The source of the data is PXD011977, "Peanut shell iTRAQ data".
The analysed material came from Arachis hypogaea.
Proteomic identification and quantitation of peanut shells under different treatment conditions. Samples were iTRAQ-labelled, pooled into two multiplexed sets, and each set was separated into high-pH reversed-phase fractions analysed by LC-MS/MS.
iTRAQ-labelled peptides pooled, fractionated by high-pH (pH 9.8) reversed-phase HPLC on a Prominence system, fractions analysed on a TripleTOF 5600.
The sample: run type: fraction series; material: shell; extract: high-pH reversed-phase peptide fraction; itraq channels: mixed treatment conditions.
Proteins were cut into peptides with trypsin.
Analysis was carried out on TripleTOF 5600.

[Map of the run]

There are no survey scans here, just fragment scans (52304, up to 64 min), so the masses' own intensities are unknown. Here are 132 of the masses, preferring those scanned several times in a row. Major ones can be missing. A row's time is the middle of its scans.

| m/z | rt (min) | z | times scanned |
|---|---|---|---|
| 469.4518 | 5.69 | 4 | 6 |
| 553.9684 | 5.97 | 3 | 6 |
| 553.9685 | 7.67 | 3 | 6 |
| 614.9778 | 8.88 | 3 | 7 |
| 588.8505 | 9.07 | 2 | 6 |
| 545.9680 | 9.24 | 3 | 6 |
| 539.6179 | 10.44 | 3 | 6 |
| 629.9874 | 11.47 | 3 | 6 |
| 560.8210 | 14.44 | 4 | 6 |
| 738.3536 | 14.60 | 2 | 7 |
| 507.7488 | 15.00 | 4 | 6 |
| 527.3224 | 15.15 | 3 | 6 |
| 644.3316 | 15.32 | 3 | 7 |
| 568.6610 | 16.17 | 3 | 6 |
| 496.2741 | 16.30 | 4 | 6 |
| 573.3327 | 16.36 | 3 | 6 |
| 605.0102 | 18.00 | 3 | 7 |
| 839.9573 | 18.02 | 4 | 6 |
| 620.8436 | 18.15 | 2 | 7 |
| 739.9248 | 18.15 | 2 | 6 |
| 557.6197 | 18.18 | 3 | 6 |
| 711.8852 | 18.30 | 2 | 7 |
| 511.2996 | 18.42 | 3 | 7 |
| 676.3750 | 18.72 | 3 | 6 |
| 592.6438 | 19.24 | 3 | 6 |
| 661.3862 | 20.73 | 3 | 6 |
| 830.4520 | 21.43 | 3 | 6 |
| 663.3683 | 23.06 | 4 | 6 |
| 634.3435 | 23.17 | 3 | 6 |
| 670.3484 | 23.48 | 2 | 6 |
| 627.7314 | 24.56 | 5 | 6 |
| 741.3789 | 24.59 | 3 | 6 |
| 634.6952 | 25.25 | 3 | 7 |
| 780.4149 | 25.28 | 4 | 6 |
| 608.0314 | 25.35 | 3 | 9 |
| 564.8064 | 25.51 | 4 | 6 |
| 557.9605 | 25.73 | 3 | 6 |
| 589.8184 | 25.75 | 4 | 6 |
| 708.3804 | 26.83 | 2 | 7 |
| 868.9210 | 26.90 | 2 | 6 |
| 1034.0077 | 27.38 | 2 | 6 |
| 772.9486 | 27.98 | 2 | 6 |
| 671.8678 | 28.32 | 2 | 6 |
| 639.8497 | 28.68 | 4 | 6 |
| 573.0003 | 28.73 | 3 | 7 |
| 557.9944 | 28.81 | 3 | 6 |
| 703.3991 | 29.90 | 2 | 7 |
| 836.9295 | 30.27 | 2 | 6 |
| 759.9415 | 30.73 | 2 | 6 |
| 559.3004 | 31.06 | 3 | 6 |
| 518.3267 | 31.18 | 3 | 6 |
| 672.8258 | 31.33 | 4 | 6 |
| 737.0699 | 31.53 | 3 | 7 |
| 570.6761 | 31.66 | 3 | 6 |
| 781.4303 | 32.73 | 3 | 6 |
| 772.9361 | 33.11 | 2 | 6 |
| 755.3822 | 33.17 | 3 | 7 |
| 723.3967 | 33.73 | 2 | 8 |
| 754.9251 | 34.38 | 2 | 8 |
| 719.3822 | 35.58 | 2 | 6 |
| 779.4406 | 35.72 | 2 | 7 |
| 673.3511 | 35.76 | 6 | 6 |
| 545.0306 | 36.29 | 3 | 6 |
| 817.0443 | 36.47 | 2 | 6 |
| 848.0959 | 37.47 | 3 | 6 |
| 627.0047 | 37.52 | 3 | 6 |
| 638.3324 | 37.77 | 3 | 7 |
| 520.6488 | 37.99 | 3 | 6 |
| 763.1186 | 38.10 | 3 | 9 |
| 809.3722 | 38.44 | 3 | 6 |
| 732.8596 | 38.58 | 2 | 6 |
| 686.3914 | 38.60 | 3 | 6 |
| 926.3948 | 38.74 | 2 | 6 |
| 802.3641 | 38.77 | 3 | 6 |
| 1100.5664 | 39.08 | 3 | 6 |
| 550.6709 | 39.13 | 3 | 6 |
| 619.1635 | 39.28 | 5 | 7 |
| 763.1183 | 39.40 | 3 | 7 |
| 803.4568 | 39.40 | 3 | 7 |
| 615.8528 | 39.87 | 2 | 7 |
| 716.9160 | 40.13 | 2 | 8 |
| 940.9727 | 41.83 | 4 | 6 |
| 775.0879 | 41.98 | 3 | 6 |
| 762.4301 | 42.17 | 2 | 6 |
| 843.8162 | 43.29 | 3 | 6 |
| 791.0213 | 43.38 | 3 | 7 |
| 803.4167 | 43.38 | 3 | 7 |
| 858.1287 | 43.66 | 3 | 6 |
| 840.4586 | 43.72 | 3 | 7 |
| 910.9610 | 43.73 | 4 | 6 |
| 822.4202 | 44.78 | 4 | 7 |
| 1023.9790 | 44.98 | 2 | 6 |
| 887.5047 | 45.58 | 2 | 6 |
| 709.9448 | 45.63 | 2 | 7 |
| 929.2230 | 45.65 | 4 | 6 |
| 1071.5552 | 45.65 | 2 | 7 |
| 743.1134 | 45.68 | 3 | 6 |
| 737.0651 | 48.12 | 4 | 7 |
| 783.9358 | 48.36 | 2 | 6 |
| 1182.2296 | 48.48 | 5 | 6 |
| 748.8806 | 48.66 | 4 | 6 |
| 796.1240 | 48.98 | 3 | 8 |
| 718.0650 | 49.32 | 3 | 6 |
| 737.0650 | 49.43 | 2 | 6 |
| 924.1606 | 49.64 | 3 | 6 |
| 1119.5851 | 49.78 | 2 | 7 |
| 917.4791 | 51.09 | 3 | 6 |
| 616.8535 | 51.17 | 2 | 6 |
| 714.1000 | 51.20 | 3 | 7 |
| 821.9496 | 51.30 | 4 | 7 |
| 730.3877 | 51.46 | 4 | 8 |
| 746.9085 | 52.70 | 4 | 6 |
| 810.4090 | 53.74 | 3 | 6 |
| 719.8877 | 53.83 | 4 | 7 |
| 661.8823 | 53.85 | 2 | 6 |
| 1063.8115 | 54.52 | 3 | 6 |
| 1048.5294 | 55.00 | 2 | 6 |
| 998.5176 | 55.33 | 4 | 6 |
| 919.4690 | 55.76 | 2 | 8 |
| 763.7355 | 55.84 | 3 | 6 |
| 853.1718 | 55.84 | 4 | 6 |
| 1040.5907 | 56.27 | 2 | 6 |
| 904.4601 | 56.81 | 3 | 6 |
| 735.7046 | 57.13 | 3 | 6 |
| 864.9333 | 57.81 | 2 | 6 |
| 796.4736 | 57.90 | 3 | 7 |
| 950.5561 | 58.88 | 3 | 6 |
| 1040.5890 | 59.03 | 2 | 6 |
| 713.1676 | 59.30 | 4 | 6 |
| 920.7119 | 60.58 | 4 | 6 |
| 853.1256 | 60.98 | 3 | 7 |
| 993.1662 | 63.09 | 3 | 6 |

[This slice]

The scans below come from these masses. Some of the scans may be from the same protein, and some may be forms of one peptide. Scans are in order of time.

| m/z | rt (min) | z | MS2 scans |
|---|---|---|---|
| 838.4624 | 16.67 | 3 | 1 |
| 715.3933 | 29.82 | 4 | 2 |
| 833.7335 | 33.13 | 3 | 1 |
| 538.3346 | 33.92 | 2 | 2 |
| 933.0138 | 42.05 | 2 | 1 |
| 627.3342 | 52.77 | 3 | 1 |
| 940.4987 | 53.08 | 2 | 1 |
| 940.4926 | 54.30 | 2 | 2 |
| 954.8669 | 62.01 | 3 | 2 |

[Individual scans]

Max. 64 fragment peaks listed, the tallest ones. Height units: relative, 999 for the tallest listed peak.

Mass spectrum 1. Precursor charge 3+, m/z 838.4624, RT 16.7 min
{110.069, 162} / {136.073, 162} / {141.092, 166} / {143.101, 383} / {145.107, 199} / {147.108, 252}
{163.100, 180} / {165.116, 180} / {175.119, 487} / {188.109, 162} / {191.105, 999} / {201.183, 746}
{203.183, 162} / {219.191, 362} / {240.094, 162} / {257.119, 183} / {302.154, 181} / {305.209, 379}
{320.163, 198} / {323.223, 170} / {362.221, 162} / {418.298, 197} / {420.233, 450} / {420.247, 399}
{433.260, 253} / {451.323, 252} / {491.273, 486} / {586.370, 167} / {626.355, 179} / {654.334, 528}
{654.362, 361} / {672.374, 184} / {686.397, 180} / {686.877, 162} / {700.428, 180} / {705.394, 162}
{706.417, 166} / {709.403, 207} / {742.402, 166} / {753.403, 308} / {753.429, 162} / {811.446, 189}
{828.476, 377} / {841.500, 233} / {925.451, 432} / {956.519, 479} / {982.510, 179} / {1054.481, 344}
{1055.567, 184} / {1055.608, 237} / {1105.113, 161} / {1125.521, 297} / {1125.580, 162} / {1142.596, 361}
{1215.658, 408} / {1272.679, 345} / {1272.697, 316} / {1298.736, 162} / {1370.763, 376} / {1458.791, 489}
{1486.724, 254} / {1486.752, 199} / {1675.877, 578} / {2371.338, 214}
Assignment: [iTRAQ8plex]-SGRPGVVEEGVSVQQNNALLR (highly likely)
Protein: Btz domain-containing protein (Ahy_A07g037368, A0A445CIL1)
Annotation: 175.119 -> y_1, 586.370 -> y_5, 742.402 -> b_5-NH3, 811.446 -> y_7-NH3, 828.476 -> y_7, 841.500 -> b_6-NH3, 956.519 -> y_8, 1055.608 -> y_9, 1125.580 -> y_10-NH3, 1215.658 -> b_9, 1272.679 -> b_10, 1298.736 -> y_12, 1458.791 -> b_12

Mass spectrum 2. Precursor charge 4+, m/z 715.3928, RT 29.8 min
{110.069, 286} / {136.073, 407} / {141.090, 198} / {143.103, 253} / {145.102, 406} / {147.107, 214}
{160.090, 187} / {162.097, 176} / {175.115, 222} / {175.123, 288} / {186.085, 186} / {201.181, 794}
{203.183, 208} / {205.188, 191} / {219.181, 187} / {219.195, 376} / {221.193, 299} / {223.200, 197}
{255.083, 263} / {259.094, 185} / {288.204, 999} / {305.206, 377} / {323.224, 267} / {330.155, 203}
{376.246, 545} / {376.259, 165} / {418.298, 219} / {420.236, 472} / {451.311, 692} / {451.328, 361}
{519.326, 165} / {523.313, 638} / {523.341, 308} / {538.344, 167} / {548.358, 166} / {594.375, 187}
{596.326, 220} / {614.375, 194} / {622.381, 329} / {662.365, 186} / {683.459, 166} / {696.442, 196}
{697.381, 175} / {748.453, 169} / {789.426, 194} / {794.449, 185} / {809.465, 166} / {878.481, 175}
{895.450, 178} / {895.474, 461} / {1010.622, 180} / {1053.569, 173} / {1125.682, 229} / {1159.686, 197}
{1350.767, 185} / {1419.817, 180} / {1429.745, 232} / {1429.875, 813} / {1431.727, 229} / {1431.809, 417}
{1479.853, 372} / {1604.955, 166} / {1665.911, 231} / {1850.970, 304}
Assignment: [iTRAQ8plex]-AFVGN[Deamidated]TIGQAN[Deamidated]GVYDK[iTRAQ8plex]PLDLR (highly likely)
Protein: Thylakoid lumenal 17.4 kDa protein (Ahy_A08g037986, A0A445BSA5)
Annotation: 136.073 -> Imm-Y, 288.204 -> y_2, 376.246 -> b_1, 523.313 -> b_2, 523.341 -> y_6^2, 622.381 -> b_3, 789.426 -> y_11-NH3^2, 794.449 -> b_5, 895.474 -> b_6, 1479.853 -> y_10, 1665.911 -> y_12, 1850.970 -> y_14

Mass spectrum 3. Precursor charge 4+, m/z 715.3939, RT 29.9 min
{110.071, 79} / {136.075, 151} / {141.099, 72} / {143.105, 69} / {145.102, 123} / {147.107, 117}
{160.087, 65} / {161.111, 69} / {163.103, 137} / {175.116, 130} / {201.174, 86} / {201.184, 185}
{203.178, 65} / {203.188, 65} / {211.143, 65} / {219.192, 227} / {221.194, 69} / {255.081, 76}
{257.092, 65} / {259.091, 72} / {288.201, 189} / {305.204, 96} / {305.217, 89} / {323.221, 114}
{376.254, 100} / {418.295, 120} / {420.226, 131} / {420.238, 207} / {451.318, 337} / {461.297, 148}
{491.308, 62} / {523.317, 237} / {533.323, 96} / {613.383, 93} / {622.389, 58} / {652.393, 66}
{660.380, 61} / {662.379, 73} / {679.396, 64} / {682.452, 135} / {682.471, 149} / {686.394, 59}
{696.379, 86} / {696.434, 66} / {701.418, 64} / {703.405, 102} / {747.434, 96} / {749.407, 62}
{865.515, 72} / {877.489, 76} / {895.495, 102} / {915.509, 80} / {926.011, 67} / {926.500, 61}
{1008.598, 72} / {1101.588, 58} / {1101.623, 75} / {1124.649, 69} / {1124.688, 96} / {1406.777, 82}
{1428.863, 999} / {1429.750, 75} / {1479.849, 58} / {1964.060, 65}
Assignment: [iTRAQ8plex]-AFVGNTIGQAN[Deamidated]GVYDK[iTRAQ8plex]PLDLR at M+1 (less likely); else [iTRAQ8plex]-AFVGN[Deamidated]TIGQAN[Deamidated]GVYDK[iTRAQ8plex]PLDLR (less likely); else [iTRAQ8plex]-AFVGN[Deamidated]TIGQANGVYDK[iTRAQ8plex]PLDLR at M+1 (less likely)
Protein: Thylakoid lumenal 17.4 kDa protein (Ahy_A08g037986, A0A445BSA5), if the peptide is right
Annotation, assuming the first: 136.075 -> Imm-Y, 175.116 -> y_1, 288.201 -> y_2, 376.254 -> b_1, 523.317 -> b_2, 622.389 -> b_3, 662.379 -> y_8^2, 679.396 -> b_4, 703.405 -> y_9-NH3^2, 877.489 -> b_6-NH3, 926.011 -> y_14^2, 1479.849 -> y_10, 1964.060 -> y_15

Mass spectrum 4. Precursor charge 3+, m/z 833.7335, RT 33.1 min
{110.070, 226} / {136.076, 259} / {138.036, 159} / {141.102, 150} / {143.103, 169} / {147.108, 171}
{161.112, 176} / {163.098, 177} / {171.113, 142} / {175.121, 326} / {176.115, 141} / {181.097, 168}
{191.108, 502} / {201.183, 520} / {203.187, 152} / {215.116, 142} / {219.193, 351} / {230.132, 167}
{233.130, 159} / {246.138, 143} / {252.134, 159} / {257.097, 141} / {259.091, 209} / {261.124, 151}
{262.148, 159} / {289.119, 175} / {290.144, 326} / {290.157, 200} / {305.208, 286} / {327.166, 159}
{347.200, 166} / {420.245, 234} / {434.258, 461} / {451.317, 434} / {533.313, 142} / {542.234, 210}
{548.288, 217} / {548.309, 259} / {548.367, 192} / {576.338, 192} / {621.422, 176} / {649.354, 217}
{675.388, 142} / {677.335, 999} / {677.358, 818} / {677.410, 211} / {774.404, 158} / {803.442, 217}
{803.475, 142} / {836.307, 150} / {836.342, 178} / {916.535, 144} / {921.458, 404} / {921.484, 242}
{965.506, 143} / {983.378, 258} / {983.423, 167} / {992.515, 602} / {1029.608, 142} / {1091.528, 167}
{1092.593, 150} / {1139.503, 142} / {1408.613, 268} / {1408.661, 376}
Assignment: [iTRAQ8plex]-ENEPFAVPTAGVFYMHDDR (almost certain)
Protein: Btz domain-containing protein (Ahy_A07g037368, A0A445CIL1)
Annotation: 110.070 -> Imm-H, 136.076 -> Imm-Y, 175.121 -> y_1, 290.144 -> y_2, 327.166 -> int. PTAG, 434.258 -> b_1, 542.234 -> y_4, 548.288 -> b_2, 649.354 -> a_3, 677.335 -> b_3, 774.404 -> b_4, 836.342 -> y_6, 921.458 -> b_5, 983.423 -> y_7, 992.515 -> b_6, 1139.503 -> y_9, 1408.613 -> y_12

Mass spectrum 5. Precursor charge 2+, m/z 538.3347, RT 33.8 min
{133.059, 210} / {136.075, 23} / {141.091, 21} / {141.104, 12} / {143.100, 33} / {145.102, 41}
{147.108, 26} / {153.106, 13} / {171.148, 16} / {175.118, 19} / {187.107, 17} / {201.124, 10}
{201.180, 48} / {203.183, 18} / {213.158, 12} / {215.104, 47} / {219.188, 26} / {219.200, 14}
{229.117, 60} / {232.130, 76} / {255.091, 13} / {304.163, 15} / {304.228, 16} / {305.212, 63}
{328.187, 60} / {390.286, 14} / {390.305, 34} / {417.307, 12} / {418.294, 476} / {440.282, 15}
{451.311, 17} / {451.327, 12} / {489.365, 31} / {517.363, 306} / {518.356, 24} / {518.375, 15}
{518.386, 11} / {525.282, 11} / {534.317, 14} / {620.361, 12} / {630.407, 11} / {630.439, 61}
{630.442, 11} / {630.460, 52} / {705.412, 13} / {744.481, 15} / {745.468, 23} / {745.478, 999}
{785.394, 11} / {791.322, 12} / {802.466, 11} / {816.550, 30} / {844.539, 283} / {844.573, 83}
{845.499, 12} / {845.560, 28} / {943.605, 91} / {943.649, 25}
Assignment: [iTRAQ8plex]-LVLDVVN (highly likely)
Protein: Cytochrome c domain-containing protein (Ahy_A01g004046, A0A445EV57)
Annotation: 133.059 -> y_1, 201.124 -> int. LD-CO, 213.158 -> int. VL, 215.104 -> y_2-NH3, 229.117 -> int. LD, 232.130 -> y_2, 305.212 -> intact tag, 328.187 -> int. VLD, 390.305 -> a_1, 418.294 -> b_1, 489.365 -> a_2, 517.363 -> b_2, 630.442 -> b_3, 745.478 -> b_4, 816.550 -> a_5, 844.539 -> b_5, 943.605 -> b_6

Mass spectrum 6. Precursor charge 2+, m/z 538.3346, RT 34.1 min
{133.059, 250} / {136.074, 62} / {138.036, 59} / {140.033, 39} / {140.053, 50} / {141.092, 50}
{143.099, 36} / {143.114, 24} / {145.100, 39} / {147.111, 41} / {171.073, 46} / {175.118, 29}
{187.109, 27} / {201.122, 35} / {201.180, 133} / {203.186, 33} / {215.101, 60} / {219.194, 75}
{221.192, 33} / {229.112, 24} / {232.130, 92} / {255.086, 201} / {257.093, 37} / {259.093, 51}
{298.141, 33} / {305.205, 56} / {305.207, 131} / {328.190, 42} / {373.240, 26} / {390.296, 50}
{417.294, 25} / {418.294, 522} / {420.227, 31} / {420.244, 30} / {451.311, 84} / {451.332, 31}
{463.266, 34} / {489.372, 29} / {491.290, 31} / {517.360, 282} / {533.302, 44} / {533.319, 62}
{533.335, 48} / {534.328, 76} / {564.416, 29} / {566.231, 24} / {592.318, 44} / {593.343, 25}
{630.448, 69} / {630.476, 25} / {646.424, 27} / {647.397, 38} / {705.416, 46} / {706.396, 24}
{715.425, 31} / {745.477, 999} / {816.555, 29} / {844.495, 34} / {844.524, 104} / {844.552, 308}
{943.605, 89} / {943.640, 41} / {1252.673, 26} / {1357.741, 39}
The same precursor as scan 5 and at about the same time. The peaks in common include scan 5's b_1, b_2, b_3, b_4, b_5, b_6, y_1 and y_2.
Assignment: [iTRAQ8plex]-LVLDVVN (almost certain)
Protein: Cytochrome c domain-containing protein (Ahy_A01g004046, A0A445EV57)
Annotation: 133.059 -> y_1, 215.101 -> y_2-NH3, 232.130 -> y_2, 390.296 -> a_1, 418.294 -> b_1, 489.372 -> a_2, 517.360 -> b_2, 630.448 -> b_3, 745.477 -> b_4, 844.552 -> b_5, 943.605 -> b_6

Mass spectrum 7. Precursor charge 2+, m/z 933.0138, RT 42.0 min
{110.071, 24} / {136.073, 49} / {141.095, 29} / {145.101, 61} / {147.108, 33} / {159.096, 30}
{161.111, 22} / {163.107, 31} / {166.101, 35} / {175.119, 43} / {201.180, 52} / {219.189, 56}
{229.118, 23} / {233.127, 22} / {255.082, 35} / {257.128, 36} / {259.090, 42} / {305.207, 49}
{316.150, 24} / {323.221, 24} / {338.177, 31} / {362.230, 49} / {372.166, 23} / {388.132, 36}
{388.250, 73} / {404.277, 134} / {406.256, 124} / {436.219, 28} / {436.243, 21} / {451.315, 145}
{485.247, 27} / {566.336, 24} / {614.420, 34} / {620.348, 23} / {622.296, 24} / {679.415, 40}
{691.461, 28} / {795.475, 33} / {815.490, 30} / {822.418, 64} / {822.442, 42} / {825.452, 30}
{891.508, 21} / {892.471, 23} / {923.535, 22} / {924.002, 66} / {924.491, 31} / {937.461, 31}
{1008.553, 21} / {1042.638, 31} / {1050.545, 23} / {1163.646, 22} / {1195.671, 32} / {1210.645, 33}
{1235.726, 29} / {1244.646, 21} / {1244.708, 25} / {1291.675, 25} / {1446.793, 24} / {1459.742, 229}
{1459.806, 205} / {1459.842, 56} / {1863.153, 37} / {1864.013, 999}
Assignment: [iTRAQ8plex]-TPAQLLDSLHFYR (almost certain)
Protein: Chalcone-flavonone isomerase family protein (CHI-II, A0A0B5HBM1)
Annotation: 110.071 -> Imm-H, 136.073 -> Imm-Y, 175.119 -> y_1, 316.150 -> int. LDS, 338.177 -> y_2, 406.256 -> b_1, 485.247 -> y_3, 622.296 -> y_4, 815.490 -> b_5, 822.418 -> y_6, 924.002 -> precursor-H2O^2, 924.491 -> precursor-NH3^2, 937.461 -> y_7, 1050.545 -> y_8, 1291.675 -> y_10, 1459.742 -> y_12

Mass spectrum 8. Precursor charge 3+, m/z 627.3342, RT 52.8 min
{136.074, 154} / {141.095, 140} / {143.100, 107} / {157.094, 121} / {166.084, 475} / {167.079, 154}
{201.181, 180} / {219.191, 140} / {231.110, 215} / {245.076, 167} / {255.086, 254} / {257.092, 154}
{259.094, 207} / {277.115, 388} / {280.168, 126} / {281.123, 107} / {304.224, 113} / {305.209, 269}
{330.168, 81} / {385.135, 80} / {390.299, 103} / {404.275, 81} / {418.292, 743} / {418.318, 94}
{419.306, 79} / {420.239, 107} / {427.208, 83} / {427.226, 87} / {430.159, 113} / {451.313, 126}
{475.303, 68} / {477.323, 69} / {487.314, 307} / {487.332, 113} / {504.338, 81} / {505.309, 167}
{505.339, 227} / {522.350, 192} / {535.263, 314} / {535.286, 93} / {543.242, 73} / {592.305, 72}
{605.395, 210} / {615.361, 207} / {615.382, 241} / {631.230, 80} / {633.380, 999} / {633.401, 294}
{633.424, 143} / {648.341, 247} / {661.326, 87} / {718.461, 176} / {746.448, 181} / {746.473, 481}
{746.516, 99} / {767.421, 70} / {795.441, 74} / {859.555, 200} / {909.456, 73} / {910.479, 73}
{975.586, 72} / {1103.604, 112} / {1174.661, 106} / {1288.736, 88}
Assignment: [iTRAQ8plex]-LSQILN[Deamidated]EANPSIEF (highly likely)
Protein: Chalcone-flavonone isomerase family protein (CHI-II, A0A0B5HBM1)
Annotation: 166.084 -> y_1, 277.115 -> y_2-H2O, 305.209 -> intact tag, 390.299 -> a_1, 418.292 -> b_1, 477.323 -> a_2, 487.314 -> b_2-H2O, 592.305 -> y_5, 605.395 -> a_3, 615.382 -> b_3-H2O, 633.380 -> b_3, 746.473 -> b_4, 859.555 -> b_5, 1103.604 -> b_7, 1174.661 -> b_8

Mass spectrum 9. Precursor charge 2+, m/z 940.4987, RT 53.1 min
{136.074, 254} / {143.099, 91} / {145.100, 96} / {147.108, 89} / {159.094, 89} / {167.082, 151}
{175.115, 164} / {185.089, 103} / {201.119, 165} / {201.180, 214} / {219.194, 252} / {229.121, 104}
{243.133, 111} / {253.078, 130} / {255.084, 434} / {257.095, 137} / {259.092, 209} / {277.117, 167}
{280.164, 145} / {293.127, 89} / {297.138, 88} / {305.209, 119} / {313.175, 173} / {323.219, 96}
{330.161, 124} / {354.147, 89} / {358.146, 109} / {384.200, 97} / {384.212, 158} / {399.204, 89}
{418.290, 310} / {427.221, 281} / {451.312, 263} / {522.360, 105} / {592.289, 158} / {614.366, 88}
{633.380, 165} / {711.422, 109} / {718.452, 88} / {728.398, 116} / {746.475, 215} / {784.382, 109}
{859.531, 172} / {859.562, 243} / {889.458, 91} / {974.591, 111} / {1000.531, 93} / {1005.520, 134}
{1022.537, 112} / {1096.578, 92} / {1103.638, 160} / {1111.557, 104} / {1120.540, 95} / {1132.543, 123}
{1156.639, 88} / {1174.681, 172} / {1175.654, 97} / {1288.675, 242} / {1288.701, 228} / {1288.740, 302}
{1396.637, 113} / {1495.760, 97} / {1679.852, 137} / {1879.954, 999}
The same neutral mass as scan 8, at another charge and at about the same time. Recurring here: scan 8's b_1, b_3, b_4, b_5 and b_8.
Assignment: [iTRAQ8plex]-LSQILN[Deamidated]EANPSIEF (almost certain)
Protein: Chalcone-flavonone isomerase family protein (CHI-II, A0A0B5HBM1)
Annotation: 277.117 -> y_2-H2O, 418.290 -> b_1, 592.289 -> y_5, 633.380 -> b_3, 746.475 -> b_4, 859.562 -> b_5, 974.591 -> b_6, 1103.638 -> b_7, 1156.639 -> b_8-H2O, 1174.681 -> b_8, 1288.701 -> b_9

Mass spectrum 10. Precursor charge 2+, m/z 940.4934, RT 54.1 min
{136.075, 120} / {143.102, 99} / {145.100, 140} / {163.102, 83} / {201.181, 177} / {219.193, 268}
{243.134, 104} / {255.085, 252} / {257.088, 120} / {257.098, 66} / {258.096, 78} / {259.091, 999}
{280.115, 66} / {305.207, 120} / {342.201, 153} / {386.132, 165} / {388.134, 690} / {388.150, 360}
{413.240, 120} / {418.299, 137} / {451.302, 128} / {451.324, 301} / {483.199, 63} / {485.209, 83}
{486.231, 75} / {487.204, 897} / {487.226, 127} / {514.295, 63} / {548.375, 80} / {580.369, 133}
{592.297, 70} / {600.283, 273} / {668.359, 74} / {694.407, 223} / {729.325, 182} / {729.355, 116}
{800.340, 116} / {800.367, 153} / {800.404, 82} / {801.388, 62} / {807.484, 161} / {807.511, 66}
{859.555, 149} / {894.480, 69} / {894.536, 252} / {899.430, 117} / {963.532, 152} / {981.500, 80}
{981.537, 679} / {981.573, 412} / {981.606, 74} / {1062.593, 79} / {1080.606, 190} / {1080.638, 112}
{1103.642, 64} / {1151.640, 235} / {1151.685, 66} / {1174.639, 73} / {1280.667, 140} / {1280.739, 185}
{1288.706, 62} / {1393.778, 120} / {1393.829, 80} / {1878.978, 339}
Assignment: [iTRAQ8plex]-LSQILN[Deamidated]EANPSIEF (less likely)
Protein: Chalcone-flavonone isomerase family protein (CHI-II, A0A0B5HBM1), if the peptide is right
Annotation: 418.299 -> b_1, 592.297 -> y_5, 859.555 -> b_5, 1103.642 -> b_7, 1174.639 -> b_8, 1288.706 -> b_9

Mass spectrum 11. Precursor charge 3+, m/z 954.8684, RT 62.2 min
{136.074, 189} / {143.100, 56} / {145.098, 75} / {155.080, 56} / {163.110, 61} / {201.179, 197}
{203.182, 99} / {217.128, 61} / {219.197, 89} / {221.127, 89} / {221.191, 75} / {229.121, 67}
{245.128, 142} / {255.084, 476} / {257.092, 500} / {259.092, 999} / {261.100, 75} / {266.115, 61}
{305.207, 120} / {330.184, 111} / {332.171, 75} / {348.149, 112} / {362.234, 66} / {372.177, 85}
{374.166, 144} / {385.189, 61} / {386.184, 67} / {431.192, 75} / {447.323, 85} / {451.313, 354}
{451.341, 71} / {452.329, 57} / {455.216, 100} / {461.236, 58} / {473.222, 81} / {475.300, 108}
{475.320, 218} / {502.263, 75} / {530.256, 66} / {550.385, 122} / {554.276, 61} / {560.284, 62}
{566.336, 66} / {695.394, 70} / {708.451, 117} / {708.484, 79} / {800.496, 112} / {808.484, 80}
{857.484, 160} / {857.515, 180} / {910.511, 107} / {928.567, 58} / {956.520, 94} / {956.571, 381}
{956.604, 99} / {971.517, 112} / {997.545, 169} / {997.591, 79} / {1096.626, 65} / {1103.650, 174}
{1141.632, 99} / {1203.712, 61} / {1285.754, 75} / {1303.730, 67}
Assignment: [iTRAQ8plex]-GLPIN[Deamidated]GVFVTFTGLGLYLEDK[iTRAQ8plex] (highly likely)
Protein: Chalcone-flavonone isomerase family protein (CHI-II, A0A0B5HBM1)
Annotation: 136.074 -> Imm-Y, 362.234 -> b_1, 447.323 -> a_2, 451.313 -> y_1, 475.320 -> b_2, 566.336 -> y_2, 695.394 -> y_3, 800.496 -> b_5, 808.484 -> y_4, 857.515 -> b_6, 956.571 -> b_7, 971.517 -> y_5, 1103.650 -> b_8, 1141.632 -> y_7, 1285.754 -> b_10-H2O, 1303.730 -> b_10

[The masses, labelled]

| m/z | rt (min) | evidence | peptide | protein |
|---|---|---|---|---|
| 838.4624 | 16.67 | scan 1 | [iTRAQ8plex]-SGRPGVVEEGVSVQQNNALLR | Btz domain-containing protein (A0A445CIL1) |
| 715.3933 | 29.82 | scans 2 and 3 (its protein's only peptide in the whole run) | [iTRAQ8plex]-AFVGN[Deamidated]TIGQAN[Deamidated]GVYDK[iTRAQ8plex]PLDLR | Thylakoid lumenal 17.4 kDa protein (A0A445BSA5) (rests on one peptide) |
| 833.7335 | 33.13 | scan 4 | [iTRAQ8plex]-ENEPFAVPTAGVFYMHDDR | Btz domain-containing protein (A0A445CIL1) |
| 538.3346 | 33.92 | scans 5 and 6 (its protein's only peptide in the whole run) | [iTRAQ8plex]-LVLDVVN | Cytochrome c domain-containing protein (A0A445EV57) (rests on one peptide) |
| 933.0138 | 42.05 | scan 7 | [iTRAQ8plex]-TPAQLLDSLHFYR | CHI-II |
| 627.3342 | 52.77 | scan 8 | [iTRAQ8plex]-LSQILN[Deamidated]EANPSIEF | CHI-II |
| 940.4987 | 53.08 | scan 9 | [iTRAQ8plex]-LSQILN[Deamidated]EANPSIEF | CHI-II |
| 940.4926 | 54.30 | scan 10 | [iTRAQ8plex]-LSQILN[Deamidated]EANPSIEF (only a guess) | CHI-II, if the peptide is right |
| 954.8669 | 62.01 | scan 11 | [iTRAQ8plex]-GLPIN[Deamidated]GVFVTFTGLGLYLEDK[iTRAQ8plex] | CHI-II |

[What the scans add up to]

- Scans 1 and 4: 2 peptides of Btz domain-containing protein (Ahy_A07g037368, A0A445CIL1). These scans cover residues 149-167 and 355-375 of its 777 residues.
- Scans 7, 8, 9 and 11: 3 peptides of Chalcone-flavonone isomerase family protein (CHI-II, A0A0B5HBM1). These scans cover residues 39-59, 72-84 and 211-224 of its 224 residues. Scan 10 may belong here too.